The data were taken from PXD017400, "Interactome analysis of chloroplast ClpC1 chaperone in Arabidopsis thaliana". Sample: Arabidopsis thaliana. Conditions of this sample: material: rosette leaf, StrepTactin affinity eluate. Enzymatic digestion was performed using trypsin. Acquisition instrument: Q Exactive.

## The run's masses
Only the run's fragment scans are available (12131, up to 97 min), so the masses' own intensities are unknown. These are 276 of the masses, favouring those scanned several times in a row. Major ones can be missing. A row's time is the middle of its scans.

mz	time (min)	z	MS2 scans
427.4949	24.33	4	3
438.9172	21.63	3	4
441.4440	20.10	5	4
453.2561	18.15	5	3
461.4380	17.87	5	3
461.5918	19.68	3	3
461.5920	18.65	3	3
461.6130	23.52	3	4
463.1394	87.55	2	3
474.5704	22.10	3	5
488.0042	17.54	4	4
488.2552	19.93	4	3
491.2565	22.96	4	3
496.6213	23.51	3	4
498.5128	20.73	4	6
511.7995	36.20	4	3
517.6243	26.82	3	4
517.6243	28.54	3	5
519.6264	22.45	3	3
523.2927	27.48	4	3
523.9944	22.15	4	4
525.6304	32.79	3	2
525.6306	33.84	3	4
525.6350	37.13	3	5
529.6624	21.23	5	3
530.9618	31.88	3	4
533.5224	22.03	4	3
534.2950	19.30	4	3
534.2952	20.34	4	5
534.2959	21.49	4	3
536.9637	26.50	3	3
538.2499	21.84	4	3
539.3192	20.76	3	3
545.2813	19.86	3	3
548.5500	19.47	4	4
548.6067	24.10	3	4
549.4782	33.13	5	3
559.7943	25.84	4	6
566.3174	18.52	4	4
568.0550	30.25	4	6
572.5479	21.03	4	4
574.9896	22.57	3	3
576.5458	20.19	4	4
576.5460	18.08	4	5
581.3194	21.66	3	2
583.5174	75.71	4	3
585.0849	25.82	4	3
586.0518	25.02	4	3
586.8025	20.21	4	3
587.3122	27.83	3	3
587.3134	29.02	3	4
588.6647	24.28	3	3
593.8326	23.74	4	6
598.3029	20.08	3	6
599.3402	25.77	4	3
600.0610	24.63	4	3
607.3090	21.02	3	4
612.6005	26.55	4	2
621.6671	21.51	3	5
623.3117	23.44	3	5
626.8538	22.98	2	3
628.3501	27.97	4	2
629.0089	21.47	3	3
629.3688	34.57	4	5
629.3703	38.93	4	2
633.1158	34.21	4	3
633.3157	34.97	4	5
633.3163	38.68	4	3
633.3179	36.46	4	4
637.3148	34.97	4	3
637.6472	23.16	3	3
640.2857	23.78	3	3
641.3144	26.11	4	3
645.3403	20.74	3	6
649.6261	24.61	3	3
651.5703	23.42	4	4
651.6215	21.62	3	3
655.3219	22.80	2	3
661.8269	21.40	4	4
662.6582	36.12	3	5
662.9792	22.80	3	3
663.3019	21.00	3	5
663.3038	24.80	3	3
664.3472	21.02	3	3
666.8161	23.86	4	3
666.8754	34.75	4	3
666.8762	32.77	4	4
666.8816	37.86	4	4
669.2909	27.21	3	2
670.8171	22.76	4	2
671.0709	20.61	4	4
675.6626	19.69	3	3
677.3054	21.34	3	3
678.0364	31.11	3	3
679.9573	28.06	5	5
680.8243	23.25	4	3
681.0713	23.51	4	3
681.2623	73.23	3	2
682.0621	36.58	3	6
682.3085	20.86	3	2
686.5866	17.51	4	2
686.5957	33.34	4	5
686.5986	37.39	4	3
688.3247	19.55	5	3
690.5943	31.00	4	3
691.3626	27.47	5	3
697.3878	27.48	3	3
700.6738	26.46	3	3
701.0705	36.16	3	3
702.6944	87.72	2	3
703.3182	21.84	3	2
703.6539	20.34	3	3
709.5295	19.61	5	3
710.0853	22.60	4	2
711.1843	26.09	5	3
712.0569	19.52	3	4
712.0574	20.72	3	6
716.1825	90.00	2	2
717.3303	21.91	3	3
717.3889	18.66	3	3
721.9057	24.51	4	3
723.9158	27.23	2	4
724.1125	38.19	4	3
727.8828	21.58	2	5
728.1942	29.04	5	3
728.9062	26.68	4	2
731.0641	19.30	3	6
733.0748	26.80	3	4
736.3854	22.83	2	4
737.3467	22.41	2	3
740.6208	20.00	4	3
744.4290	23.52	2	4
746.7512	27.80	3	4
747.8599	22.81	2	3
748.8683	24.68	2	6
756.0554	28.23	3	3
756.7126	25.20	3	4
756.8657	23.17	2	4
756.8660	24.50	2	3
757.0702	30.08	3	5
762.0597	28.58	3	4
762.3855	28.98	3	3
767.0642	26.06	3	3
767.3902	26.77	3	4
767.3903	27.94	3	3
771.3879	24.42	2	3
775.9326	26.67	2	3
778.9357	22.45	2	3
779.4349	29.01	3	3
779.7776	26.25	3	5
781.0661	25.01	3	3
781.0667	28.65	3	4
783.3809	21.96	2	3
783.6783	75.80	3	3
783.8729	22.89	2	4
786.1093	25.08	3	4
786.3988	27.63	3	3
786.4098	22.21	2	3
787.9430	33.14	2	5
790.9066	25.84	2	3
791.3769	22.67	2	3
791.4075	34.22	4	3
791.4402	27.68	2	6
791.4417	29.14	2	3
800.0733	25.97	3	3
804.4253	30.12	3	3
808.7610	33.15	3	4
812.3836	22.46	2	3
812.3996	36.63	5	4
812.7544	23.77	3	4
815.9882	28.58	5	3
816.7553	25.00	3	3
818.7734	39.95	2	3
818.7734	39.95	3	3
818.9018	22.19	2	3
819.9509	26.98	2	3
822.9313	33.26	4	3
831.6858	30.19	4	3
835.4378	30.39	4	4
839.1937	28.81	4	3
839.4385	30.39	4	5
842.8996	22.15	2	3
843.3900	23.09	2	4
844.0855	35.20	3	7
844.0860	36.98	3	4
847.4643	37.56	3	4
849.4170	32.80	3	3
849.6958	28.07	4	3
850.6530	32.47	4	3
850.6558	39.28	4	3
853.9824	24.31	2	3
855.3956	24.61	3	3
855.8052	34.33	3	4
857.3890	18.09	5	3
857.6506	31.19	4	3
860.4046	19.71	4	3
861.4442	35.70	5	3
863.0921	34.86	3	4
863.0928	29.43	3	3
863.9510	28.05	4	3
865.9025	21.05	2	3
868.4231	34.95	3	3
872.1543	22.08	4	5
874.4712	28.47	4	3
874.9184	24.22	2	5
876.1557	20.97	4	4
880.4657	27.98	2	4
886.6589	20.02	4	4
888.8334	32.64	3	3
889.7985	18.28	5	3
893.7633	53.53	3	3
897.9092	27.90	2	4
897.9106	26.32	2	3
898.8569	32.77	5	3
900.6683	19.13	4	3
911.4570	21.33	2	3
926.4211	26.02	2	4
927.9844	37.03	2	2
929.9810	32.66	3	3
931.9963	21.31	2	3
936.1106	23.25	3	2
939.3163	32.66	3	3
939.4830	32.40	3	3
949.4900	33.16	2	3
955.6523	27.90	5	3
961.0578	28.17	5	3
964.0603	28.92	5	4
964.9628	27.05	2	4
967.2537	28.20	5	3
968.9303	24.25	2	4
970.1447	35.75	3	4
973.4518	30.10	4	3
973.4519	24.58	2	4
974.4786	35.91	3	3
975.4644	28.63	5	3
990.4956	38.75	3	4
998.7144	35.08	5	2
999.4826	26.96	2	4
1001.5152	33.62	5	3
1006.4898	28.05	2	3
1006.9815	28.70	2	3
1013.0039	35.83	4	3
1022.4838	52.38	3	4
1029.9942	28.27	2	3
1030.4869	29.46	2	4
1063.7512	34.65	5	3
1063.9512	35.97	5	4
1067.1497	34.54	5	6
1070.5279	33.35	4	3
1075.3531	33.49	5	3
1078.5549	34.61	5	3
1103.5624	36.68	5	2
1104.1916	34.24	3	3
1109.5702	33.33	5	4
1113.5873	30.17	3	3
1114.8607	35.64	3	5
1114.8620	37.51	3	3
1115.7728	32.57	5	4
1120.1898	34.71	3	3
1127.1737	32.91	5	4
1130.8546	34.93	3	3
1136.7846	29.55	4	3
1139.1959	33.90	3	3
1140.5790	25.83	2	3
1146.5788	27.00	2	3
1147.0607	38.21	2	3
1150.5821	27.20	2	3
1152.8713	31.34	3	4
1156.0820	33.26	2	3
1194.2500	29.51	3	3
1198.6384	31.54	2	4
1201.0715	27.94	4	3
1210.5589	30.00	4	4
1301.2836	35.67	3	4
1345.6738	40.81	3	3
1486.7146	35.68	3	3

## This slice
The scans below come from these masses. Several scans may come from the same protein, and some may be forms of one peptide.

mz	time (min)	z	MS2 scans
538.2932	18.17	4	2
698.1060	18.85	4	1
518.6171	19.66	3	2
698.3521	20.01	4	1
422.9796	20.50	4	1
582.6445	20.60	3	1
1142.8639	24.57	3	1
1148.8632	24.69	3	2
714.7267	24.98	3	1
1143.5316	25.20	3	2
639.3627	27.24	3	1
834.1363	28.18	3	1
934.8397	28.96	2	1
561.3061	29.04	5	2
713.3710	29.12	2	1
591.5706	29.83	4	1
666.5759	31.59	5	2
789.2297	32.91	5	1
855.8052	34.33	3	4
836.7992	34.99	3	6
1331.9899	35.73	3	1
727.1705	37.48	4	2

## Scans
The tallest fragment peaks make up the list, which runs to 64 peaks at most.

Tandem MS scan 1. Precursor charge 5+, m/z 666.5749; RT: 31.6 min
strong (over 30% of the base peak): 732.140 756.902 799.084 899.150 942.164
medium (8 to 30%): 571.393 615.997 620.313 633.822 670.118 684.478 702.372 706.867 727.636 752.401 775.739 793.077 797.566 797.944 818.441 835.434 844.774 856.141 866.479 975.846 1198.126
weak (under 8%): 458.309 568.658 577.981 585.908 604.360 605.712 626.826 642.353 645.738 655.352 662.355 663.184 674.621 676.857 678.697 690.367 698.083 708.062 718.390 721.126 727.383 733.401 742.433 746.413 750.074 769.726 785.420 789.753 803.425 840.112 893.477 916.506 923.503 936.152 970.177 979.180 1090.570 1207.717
Peaks accounted for: y4 at 458.309 | y5 at 571.393 | y6 at 684.478 | y7 at 797.566 | y11 at 1207.717 | y11(2+) at 604.360 | y13(2+) at 742.433 | y22(3+) at 840.112 | b14(2+) at 797.944 | b15(2+) at 866.479 | b15(3+) at 577.981 | b16(2+) at 923.503 | b16(3+) at 615.997 | b18(3+) at 708.062 | b21(2+) at 1198.126 | b21(3+) at 799.084 | b22(3+) at 844.774
Sequences that fit:
1) RVLELSLEEARQLGHNYIGSEHLLLGLLR	0.90

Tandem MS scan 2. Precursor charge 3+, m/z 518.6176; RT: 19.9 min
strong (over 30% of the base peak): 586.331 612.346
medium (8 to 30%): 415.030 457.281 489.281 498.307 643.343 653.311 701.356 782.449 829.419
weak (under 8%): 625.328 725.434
Peaks accounted for: y4 at 489.281 | y5 at 586.331 | y6 at 701.356 | y8 at 829.419 | b4 at 498.307 | b5 at 612.346 | b6 at 725.434 | b7 at 782.449
Sequences that fit:
1) RVLENLGADPSNIR	0.99

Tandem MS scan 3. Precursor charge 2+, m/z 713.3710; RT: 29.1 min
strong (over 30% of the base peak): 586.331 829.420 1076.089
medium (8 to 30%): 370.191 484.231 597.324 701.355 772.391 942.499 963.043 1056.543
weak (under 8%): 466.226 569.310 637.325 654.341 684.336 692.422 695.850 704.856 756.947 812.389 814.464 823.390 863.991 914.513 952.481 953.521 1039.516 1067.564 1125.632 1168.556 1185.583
Compared with scan 2, this peptide measures about 128.10 Da lighter. The peaks in common include scan 2's y5, y6 and y8. Moved by the same mass: scan 2's b5 to 484.231 (b4 here), b6 to 597.324 (b5 here), b7 to 654.341 (b6 here).
Peaks accounted for: y5 at 586.331 | y6 at 701.355 | y7 at 772.391 | y8 at 829.420 | y9 at 942.499 | y10 at 1056.543 | y11 at 1185.583 | b3 at 370.191 | b4 at 484.231 | b5 at 597.324 | b6 at 654.341 | y5-NH3 at 569.310 | y6-NH3 at 684.336 | y8-NH3 at 812.389 | y10-NH3 at 1039.516 | y11-NH3 at 1168.556 | b4-H2O at 466.226 | b6-NH3 at 637.325 | b8-NH3 at 823.390 | parent-NH3(2+) at 704.856
Sequences that fit:
1) [+27.9949]-VLENLGADPSNIR	0.90

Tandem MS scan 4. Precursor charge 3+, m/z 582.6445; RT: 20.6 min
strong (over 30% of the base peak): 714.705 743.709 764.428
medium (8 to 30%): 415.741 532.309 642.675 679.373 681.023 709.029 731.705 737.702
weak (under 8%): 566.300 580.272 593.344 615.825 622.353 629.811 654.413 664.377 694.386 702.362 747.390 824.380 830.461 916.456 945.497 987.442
Peaks accounted for: y7 at 830.461 | y7(2+) at 415.741 | y8 at 945.497 | y10(2+) at 622.353 | y11(2+) at 679.373 | y13(2+) at 764.428 | b8 at 916.456
Sequences that fit:
1) SMGINLK[+57.0215]DARVEVEK	0.40

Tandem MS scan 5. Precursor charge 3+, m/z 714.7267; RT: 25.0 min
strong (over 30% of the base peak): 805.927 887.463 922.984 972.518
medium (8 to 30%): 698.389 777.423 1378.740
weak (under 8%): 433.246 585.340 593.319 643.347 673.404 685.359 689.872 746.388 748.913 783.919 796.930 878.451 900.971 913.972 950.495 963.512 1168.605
Peaks accounted for: y9(2+) at 593.319 | y11(2+) at 698.389 | y12(2+) at 748.913 | y13(2+) at 777.423 | y14(2+) at 805.927 | y15(2+) at 887.463 | y16(2+) at 922.984 | y17(2+) at 972.518 | y5-NH3 at 685.359 | y9-NH3 at 1168.605 | y11-NH3 at 1378.740 | y11-NH3(2+) at 689.872 | y14-H2O(2+) at 796.930 | y16-H2O(2+) at 913.972 | y17-H2O(2+) at 963.512 | int VVAY at 433.246
Sequences that fit:
1) VVVAYGGTPINQQLRELER	0.90

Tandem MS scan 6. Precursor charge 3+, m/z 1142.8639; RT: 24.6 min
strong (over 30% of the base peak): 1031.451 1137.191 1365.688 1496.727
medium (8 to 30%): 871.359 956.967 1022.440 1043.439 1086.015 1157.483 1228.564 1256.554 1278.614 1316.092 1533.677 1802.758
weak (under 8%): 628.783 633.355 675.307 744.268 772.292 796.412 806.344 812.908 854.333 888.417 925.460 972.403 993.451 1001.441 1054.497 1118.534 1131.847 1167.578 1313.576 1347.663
Peaks accounted for: y6 at 633.355 | y7 at 796.412 | y8 at 925.460 | y9 at 1054.497 | y10 at 1167.578 | y12 at 1365.688 | y13 at 1496.727 | y14(2+) at 812.908 | y17(2+) at 956.967 | y21(2+) at 1086.015 | y25(2+) at 1278.614 | b7 at 772.292 | b8 at 871.359 | b9 at 972.403 | b10 at 1043.439 | b11 at 1157.483 | b12 at 1256.554 | b13 at 1313.576 | b19 at 1802.758 | b21(2+) at 1031.451 | b26(2+) at 1316.092 | b30(2+) at 1533.677 | b8-NH3 at 854.333 | b21-H2O(2+) at 1022.440 | a12 at 1228.564 | parent-NH3(3+) at 1137.191
Sequences that fit:
1) M[+15.9949]VGE[-18.0106]NNEVTANVGGGSSSNKMPTLEEYGTNLTK	0.45
2) M[+15.9949]VGENNE[-18.0106]VTANVGGGSSSNKMPTLEEYGTNLTK	0.45
The doubt is over which residue is modified.

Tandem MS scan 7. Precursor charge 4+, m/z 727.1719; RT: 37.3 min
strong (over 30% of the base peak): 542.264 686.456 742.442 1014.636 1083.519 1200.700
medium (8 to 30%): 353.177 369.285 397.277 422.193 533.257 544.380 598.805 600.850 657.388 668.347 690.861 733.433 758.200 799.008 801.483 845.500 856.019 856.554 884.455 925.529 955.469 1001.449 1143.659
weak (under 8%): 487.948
Peaks accounted for: y4 at 544.380 | y6 at 686.456 | y8 at 856.554 | y10 at 1014.636 | y11 at 1143.659 | y12 at 1200.700 | y12(2+) at 600.850 | y13(2+) at 657.388 | y15(2+) at 742.442 | b6 at 668.347 | b9 at 955.469 | b10 at 1083.519 | b10(2+) at 542.264 | b11(2+) at 598.805 | y15-H2O(2+) at 733.433 | b10-H2O(2+) at 533.257
Sequences that fit:
1) LGHNFVGTEQILLGLIGEGTGIAAK[+57.0215]VLK	0.35

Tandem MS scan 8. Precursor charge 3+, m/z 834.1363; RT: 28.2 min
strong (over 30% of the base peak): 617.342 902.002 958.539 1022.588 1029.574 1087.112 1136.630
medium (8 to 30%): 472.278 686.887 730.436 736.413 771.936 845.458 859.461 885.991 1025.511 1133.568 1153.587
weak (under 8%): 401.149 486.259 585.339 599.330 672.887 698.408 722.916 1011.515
Peaks accounted for: y5 at 617.342 | y7 at 859.461 | y8 at 958.539 | y9 at 1029.574 | y16(2+) at 845.458 | y17(2+) at 902.002 | y19(2+) at 1022.588 | y20(2+) at 1087.112 | b6 at 698.408 | b13(2+) at 686.887 | b14(2+) at 736.413 | b15(2+) at 771.936 | b17(2+) at 885.991 | y5-H2O at 599.330 | int EVEK at 486.259
Sequences that fit:
1) VEVEKIIGRGSGFVAVEIPFTPR	0.99

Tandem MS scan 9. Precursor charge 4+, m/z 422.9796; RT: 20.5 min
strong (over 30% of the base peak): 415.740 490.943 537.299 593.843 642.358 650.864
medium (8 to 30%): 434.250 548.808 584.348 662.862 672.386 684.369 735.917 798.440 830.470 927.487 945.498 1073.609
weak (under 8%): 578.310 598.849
Peaks accounted for: y7 at 830.470 | y7(2+) at 415.740 | y8 at 945.498 | y9(2+) at 537.299 | y10(2+) at 593.843 | y11(2+) at 650.864 | y11(3+) at 434.250 | y13(2+) at 735.917 | y13(3+) at 490.943 | y8-H2O at 927.487 | y11-NH3(2+) at 642.358
Sequences that fit:
1) SMGINLKDARVEVEK	0.90

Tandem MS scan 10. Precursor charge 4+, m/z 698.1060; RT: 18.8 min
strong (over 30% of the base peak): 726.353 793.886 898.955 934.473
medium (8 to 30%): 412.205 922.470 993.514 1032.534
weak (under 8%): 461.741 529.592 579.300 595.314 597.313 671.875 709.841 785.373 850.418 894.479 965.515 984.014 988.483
Peaks accounted for: y12(2+) at 595.314 | y14(2+) at 709.841 | y16(2+) at 793.886 | y16(3+) at 529.592 | y17(2+) at 850.418 | y18(2+) at 898.955 | y19(2+) at 934.473 | y20(2+) at 984.014 | y21(2+) at 1032.534 | b6 at 597.313 | b7 at 726.353 | b8(2+) at 412.205 | b9 at 922.470 | b9(2+) at 461.741 | b10 at 993.514 | y16-NH3(2+) at 785.373 | b6-H2O at 579.300 | a9 at 894.479 | a10 at 965.515
Sequences that fit:
1) NRPAASEPVAPLPANDRVGYGGPPSGSR	0.90

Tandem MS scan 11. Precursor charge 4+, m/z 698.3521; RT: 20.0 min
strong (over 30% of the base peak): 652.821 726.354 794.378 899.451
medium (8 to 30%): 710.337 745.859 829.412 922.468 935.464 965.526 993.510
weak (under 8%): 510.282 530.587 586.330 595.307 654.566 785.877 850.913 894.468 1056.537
Against scan 10, the neutral mass is about 0.98 Da heavier. Shared peaks include scan 10's b7, b9, b10 and y12(2+). Moved by the same mass, divided by the ion's charge: that scan's y14(2+) to 710.337, y16(2+) to 794.378, y17(2+) to 850.913, y18(2+) to 899.451.
Peaks accounted for: y12(2+) at 595.307 | y13(2+) at 652.821 | y14(2+) at 710.337 | y15(2+) at 745.859 | y16(2+) at 794.378 | y17(2+) at 850.913 | y18(2+) at 899.451 | b5 at 510.282 | b7 at 726.354 | b9 at 922.468 | b10 at 993.510 | y16-NH3(2+) at 785.877
Sequences that fit:
1) NRPAASEPVAPLPAN[+0.9840]DRVGYGGPPSGSR	0.90

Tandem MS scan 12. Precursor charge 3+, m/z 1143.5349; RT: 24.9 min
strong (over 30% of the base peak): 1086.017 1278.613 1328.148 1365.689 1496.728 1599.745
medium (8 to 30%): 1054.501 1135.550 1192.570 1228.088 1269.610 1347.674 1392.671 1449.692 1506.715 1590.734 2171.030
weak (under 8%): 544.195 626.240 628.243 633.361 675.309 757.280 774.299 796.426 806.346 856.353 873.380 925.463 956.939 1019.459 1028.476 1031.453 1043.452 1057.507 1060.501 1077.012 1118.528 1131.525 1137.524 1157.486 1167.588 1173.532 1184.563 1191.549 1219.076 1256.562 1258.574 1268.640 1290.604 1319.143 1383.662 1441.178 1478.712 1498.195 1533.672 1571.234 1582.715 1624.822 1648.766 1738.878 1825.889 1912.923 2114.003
Peaks accounted for: y6 at 633.361 | y7 at 796.426 | y8 at 925.463 | y9 at 1054.501 | y10 at 1167.588 | y11 at 1268.640 | y12 at 1365.689 | y13 at 1496.728 | y14 at 1624.822 | y15 at 1738.878 | y16 at 1825.889 | y17 at 1912.923 | y20 at 2114.003 | y20(2+) at 1057.507 | y21 at 2171.030 | y21(2+) at 1086.017 | y22(2+) at 1135.550 | y23(2+) at 1192.570 | y24(2+) at 1228.088 | y25(2+) at 1278.613 | y26(2+) at 1328.148 | y27(2+) at 1392.671 | y28(2+) at 1449.692 | y29(2+) at 1506.715 | y30(2+) at 1571.234 | y31(2+) at 1599.745 | b8 at 873.380 | b12 at 1258.574 | y12-H2O at 1347.674 | y13-H2O at 1478.712 | y21-H2O(2+) at 1077.012 | y24-H2O(2+) at 1219.076 | y25-H2O(2+) at 1269.610 | y26-H2O(2+) at 1319.143 | y27-H2O(2+) at 1383.662 | y28-NH3(2+) at 1441.178 | y29-NH3(2+) at 1498.195 | y31-H2O(2+) at 1590.734 | b6-NH3 at 628.243 | b7-NH3 at 757.280 | b8-NH3 at 856.353 | b31-NH3(2+) at 1582.715 | parent-H2O(3+) at 1137.524
Sequences that fit:
1) MVGENNEVTANVGGGSSSNKMPTLEEYGTNLTK	0.99

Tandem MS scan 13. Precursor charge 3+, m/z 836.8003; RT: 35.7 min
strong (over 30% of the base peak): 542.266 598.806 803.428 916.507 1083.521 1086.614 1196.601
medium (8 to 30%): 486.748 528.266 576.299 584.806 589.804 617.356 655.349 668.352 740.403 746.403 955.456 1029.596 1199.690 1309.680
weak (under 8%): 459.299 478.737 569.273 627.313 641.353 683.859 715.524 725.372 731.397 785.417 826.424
Peaks accounted for: y5 at 459.299 | y7 at 617.356 | y8 at 746.403 | y9 at 803.428 | y10 at 916.507 | y11 at 1029.596 | y12 at 1086.614 | y13 at 1199.690 | b5 at 569.273 | b6 at 668.352 | b7 at 725.372 | b8 at 826.424 | b9 at 955.456 | b10 at 1083.521 | b10(2+) at 542.266 | b11 at 1196.601 | b11(2+) at 598.806 | b12 at 1309.680 | b12(2+) at 655.349 | b14(2+) at 740.403 | y9-H2O at 785.417 | b11-H2O(2+) at 589.804 | b14-H2O(2+) at 731.397
Sequences that fit:
1) LGHNFVGTEQILLGLIGEGTGIAAK	0.99

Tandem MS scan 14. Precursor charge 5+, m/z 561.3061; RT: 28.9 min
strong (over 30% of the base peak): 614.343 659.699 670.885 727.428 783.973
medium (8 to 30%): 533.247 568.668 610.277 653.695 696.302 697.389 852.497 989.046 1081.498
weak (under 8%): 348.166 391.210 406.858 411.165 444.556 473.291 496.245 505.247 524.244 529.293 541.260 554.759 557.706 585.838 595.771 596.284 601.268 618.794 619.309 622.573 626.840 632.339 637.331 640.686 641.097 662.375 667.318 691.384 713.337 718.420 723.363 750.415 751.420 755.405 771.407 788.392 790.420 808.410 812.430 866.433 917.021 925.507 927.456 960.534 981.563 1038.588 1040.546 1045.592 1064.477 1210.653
Peaks accounted for: y5 at 473.291 | y8 at 788.392 | y10(2+) at 529.293 | y11(2+) at 585.838 | y12(2+) at 614.343 | y13(2+) at 670.885 | y14(2+) at 727.428 | y15(2+) at 783.973 | y16(2+) at 852.497 | y16(3+) at 568.668 | y17(2+) at 917.021 | y18(2+) at 960.534 | y18(3+) at 640.686 | y19(2+) at 989.046 | y19(3+) at 659.699 | y20(2+) at 1045.592 | y20(3+) at 697.389 | b6 at 713.337 | b11(2+) at 618.794 | y9-NH3 at 927.456 | y10-NH3 at 1040.546 | y12-NH3 at 1210.653 | y13-NH3(2+) at 662.375 | y14-H2O(2+) at 718.420 | b5-NH3 at 533.247 | b6-NH3 at 696.302 | b6-H2O(2+) at 348.166 | b7-H2O at 808.410 | b10-H2O at 1081.498 | b10-H2O(2+) at 541.260 | b11-NH3(2+) at 610.277 | b13-NH3(2+) at 723.363 | parent-H2O(5+) at 557.706 | int GSEH at 411.165
Sequences that fit:
1) QLGHNYIGSEHLLLGLLREGEGVAAR	0.99

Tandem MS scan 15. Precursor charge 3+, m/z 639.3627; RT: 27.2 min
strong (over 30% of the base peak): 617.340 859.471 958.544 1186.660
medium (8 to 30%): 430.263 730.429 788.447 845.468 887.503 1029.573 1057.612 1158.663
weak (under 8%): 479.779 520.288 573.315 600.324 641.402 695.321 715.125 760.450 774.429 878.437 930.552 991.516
Relative to scan 8, this peptide measures about 584.32 Da lighter. Recurring here: scan 8's y5, y7, y9 and y16(2+). Shifted by that mass, divided by the ion's charge: scan 8's b15(2+) to 479.779 (b10(2+) here).
Peaks accounted for: y4 at 520.288 | y5 at 617.340 | y6 at 730.429 | y7 at 859.471 | y9 at 1029.573 | y16(2+) at 845.468 | b8 at 788.447 | b9 at 887.503 | b10 at 958.544 | b10(2+) at 479.779 | b11 at 1057.612 | b12 at 1186.660 | y5-NH3 at 600.324 | a8 at 760.450 | a10 at 930.552 | a12 at 1158.663
Sequences that fit:
1) IIGRGSGFVAVEIPFTPR	0.90

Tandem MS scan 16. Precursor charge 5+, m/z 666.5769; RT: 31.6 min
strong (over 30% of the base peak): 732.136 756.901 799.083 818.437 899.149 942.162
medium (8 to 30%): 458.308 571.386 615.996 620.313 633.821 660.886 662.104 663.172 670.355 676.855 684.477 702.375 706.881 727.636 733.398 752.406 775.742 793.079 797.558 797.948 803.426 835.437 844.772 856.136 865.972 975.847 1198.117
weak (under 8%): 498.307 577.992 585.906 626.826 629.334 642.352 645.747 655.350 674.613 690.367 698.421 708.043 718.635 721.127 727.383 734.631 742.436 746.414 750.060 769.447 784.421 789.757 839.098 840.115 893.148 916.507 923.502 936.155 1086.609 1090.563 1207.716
The same precursor as scan 1 and at about the same time. The peaks in common include scan 1's b22(3+), y4, y5, y6, y7, y11, y13(2+) and y22(3+).
Peaks accounted for: y4 at 458.308 | y5 at 571.386 | y6 at 684.477 | y7 at 797.558 | y11 at 1207.716 | y13(2+) at 742.436 | y22(3+) at 840.115 | b4 at 498.307 | b6 at 698.421 | b13(2+) at 769.447 | b14(2+) at 797.948 | b15(3+) at 577.992 | b16(2+) at 923.502 | b16(3+) at 615.996 | b17(3+) at 670.355 | b18(3+) at 708.043 | b21(2+) at 1198.117 | b21(3+) at 799.083 | b22(3+) at 844.772 | y19-NH3(2+) at 1086.609 | parent-NH3(5+) at 663.172
Sequences that fit:
1) RVLELSLEEARQLGHNYIGSEHLLLGLLR	0.99

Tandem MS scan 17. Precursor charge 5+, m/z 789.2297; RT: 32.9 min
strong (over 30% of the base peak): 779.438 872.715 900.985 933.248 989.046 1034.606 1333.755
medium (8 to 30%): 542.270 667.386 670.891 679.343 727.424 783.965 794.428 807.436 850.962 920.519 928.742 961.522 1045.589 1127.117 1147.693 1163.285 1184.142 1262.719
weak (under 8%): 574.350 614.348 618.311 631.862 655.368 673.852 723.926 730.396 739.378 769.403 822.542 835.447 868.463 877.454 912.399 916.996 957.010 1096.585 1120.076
Relative to scan 14, the neutral mass is about 1139.62 Da heavier. Shared peaks include scan 14's y12(2+), y13(2+), y14(2+), y15(2+), y19(2+) and y20(2+).
Peaks accounted for: y12(2+) at 614.348 | y13(2+) at 670.891 | y14(2+) at 727.424 | y15(2+) at 783.965 | y19(2+) at 989.046 | y20(2+) at 1045.589 | y21(2+) at 1127.117 | y22(2+) at 1184.142 | y23(3+) at 835.447 | y30(3+) at 1096.585 | y32(3+) at 1163.285 | b16(3+) at 618.311 | b20(2+) at 1120.076 | b14-H2O(2+) at 779.438
Sequences that fit:
1) VLELSLEEARQLGHNYIGSEHLLLGLLREGEGVAAR	0.90
Likely interfering peptide: EIADILLKEVFER/2 at m/z 787.94, with b6 at 655.368 | y5 at 679.343 | y6 at 807.436 | y7 at 920.519

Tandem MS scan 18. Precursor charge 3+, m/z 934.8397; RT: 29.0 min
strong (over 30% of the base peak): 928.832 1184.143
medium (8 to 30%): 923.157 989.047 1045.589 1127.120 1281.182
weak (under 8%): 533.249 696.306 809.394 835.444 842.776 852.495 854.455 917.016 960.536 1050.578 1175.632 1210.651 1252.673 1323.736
The same neutral mass as scan 14, at another charge and at about the same time. Shared peaks include that scan's y16(2+), y17(2+), y18(2+), y19(2+) and y20(2+).
Peaks accounted for: y16(2+) at 852.495 | y17(2+) at 917.016 | y18(2+) at 960.536 | y19(2+) at 989.047 | y20(2+) at 1045.589 | y21(2+) at 1127.120 | y22(2+) at 1184.143 | y23(2+) at 1252.673 | y24(2+) at 1281.182 | y24(3+) at 854.455 | y12-NH3 at 1210.651 | y13-NH3 at 1323.736 | y22-NH3(2+) at 1175.632 | b5-NH3 at 533.249 | b6-NH3 at 696.306 | b7-NH3 at 809.394 | parent-H2O(3+) at 928.832
Sequences that fit:
1) QLGHNYIGSEHLLLGLLREGEGVAAR	0.90

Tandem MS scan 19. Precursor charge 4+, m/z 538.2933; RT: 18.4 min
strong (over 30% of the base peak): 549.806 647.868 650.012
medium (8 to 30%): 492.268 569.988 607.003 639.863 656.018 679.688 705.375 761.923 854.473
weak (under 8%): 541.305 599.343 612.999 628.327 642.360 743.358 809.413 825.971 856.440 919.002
Peaks accounted for: none
Sequences that fit: no reliable match

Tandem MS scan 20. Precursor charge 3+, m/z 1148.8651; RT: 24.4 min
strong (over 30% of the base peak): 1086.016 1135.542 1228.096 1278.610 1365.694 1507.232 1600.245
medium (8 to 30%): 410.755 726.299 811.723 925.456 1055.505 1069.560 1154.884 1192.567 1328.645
Relative to scan 12, the neutral mass is about 15.99 Da heavier. Shared peaks include that scan's y8, y12, y21(2+), y22(2+), y23(2+), y24(2+) and y25(2+).
Peaks accounted for: y8 at 925.456 | y12 at 1365.694 | y21(2+) at 1086.016 | y22(2+) at 1135.542 | y23(2+) at 1192.567 | y24(2+) at 1228.096 | y25(2+) at 1278.610 | b7-CH4SO at 726.299
Sequences that fit:
1) M[+15.9949]VGENNEVTANVGGGSSSNKMPTLEEYGTNLTK	0.60

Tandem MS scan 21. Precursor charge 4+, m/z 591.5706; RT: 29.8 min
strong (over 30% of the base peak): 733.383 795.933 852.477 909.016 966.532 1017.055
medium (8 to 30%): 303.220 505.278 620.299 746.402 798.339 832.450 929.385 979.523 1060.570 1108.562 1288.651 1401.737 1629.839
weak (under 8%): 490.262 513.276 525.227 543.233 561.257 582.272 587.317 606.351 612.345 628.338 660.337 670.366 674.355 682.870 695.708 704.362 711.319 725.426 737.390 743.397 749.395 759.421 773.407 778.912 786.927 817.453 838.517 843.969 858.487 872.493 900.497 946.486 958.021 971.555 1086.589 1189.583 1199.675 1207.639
Peaks accounted for: y4 at 505.278 | y5 at 620.299 | y6 at 733.383 | y7 at 832.450 | y8 at 979.523 | y8(2+) at 490.262 | y9 at 1108.562 | y10 at 1207.639 | y12(2+) at 746.402 | y13(2+) at 795.933 | y14(2+) at 852.477 | y15(2+) at 909.016 | y15(3+) at 606.351 | y16(2+) at 966.532 | y17(2+) at 1017.055 | y18(2+) at 1060.570 | b8 at 773.407 | b16(2+) at 872.493 | y12-H2O(2+) at 737.390 | y13-H2O(2+) at 786.927 | y14-NH3(2+) at 843.969 | y15-NH3(2+) at 900.497 | y16-NH3(2+) at 958.021 | parent-NH3(4+) at 587.317 | int QRVE at 513.276
Sequences that fit:
1) VGSSTDLIVQRVEFVLDSDKR	0.99

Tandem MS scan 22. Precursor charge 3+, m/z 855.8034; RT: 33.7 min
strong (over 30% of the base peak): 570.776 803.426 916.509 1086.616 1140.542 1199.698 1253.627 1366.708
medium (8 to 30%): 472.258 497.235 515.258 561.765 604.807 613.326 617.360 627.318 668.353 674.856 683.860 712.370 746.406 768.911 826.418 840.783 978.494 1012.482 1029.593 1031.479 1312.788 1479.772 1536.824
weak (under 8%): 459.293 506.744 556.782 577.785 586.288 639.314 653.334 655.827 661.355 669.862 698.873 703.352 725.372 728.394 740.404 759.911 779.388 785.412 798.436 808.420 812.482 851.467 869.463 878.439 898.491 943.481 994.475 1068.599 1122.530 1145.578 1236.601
Compared with scan 13, this peptide measures about 57.01 Da heavier. The peaks in common include that scan's y5, y7, y8, y9, y10, y11, y12 and y13. Shifted by that mass, divided by the ion's charge: that scan's b9 to 1012.482, b10 to 1140.542, b10(2+) to 570.776, b11 to 1253.627, b11(2+) to 627.318.
Peaks accounted for: y5 at 459.293 | y7 at 617.360 | y8 at 746.406 | y9 at 803.426 | y10 at 916.509 | y11 at 1029.593 | y12 at 1086.616 | y13 at 1199.698 | y14 at 1312.788 | b6 at 668.353 | b7 at 725.372 | b8 at 826.418 | b9 at 1012.482 | b9(2+) at 506.744 | b10 at 1140.542 | b10(2+) at 570.776 | b11 at 1253.627 | b11(2+) at 627.318 | b12 at 1366.708 | b12(2+) at 683.860 | b13(2+) at 740.404 | b14 at 1536.824 | b14(2+) at 768.911 | y8-H2O at 728.394 | y9-H2O at 785.412 | y10-H2O at 898.491 | y12-H2O at 1068.599 | b9-H2O at 994.475 | b10-H2O at 1122.530 | b10-H2O(2+) at 561.765 | b11-NH3 at 1236.601 | b12-H2O(2+) at 674.856 | b14-H2O(2+) at 759.911
Sequences that fit:
1) LGHNFVGTE[+57.0215]QILLGLIGEGTGIAAK	0.90

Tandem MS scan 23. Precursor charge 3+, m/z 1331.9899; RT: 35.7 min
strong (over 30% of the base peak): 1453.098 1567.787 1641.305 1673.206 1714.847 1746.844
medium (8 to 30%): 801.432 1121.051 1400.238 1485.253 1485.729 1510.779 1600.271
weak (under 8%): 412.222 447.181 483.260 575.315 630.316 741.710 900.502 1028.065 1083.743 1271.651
Peaks accounted for: y6 at 801.432 | y7 at 900.502 | y10 at 1271.651 | y14 at 1746.844 | y26(2+) at 1485.253 | b5-H2O at 412.222 | b6-H2O at 483.260
Sequences that fit:
1) SGLATAFFNDGNTSLARPLAELM[+15.9949]QEANQEVPEWLTR with an M+1 precursor	0.40
2) SGLATAFFNDGNTSLARP[+15.9949]LAELMQEANQEVPEWLTR with an M+1 precursor	0.10
3) SGLATAFFN[+0.9840]DGNTSLARPLAELM[+15.9949]QEANQEVPEWLTR	0.05

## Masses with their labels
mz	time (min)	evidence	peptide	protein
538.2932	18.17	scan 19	unknown	-
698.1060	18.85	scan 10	NRPAASEPVAPLPANDRVGYGGPPSGSR	RH37
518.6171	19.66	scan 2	RVLENLGADPSNIR	CLPC1 (or a close relative)
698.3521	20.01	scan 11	NRPAASEPVAPLPAN[+0.9840]DRVGYGGPPSGSR	RH37
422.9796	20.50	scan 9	SMGINLKDARVEVEK	CLPC1
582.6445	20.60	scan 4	SMGINLK[+57.0215]DARVEVEK (only a guess)	CLPC1, if the peptide is right
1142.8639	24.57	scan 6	M[+15.9949]VGE[-18.0106]NNEVTANVGGGSSSNKMPTLEEYGTNLTK (site uncertain)	CLPC1
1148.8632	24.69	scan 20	M[+15.9949]VGENNEVTANVGGGSSSNKMPTLEEYGTNLTK (uncertain)	CLPC1, if the peptide is right
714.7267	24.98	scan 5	VVVAYGGTPINQQLRELER	RH37
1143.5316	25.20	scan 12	MVGENNEVTANVGGGSSSNKMPTLEEYGTNLTK	CLPC1
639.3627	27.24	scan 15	IIGRGSGFVAVEIPFTPR	CLPC1 (or a close relative)
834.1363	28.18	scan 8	VEVEKIIGRGSGFVAVEIPFTPR	CLPC1 (or a close relative)
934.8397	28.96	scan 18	QLGHNYIGSEHLLLGLLREGEGVAAR	CLPC1 (or a close relative)
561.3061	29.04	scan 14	QLGHNYIGSEHLLLGLLREGEGVAAR	CLPC1 (or a close relative)
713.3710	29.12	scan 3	[+27.9949]-VLENLGADPSNIR	CLPC1 (or a close relative)
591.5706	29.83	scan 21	VGSSTDLIVQRVEFVLDSDKR	RH37
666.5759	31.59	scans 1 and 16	RVLELSLEEARQLGHNYIGSEHLLLGLLR	CLPC1 (or a close relative)
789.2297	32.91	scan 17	VLELSLEEARQLGHNYIGSEHLLLGLLREGEGVAAR	CLPC1 (or a close relative)
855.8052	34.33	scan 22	LGHNFVGTE[+57.0215]QILLGLIGEGTGIAAK	CLPC1 (or a close relative)
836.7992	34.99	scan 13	LGHNFVGTEQILLGLIGEGTGIAAK	CLPC1 (or a close relative)
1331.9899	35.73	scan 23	SGLATAFFNDGNTSLARPLAELM[+15.9949]QEANQEVPEWLTR with an M+1 precursor (only a guess)	RH37, if the peptide is right
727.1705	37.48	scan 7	LGHNFVGTEQILLGLIGEGTGIAAK[+57.0215]VLK (only a guess)	CLPC1 (or a close relative), if the peptide is right

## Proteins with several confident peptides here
- Scans 1, 2, 3, 6, 8, 9, 12, 13, 14, 15, 16, 17, 18 and 22: 10 peptides of Chaperone protein ClpC1, chloroplastic (CLPC1, Q9FI56). These scans cover residues 116-140, 144-176, 179-228 and 234-266 of its 929 residues. 8 of the peptides could also come from a close relative. Scans 4, 7 and 20 may belong here too.
- Scans 5, 10, 11 and 21: 3 peptides of DEAD-box ATP-dependent RNA helicase 37 (RH37, Q84W89). These scans cover residues 37-64, 268-286 and 379-399 of its 633 residues. Scan 23 may belong here too.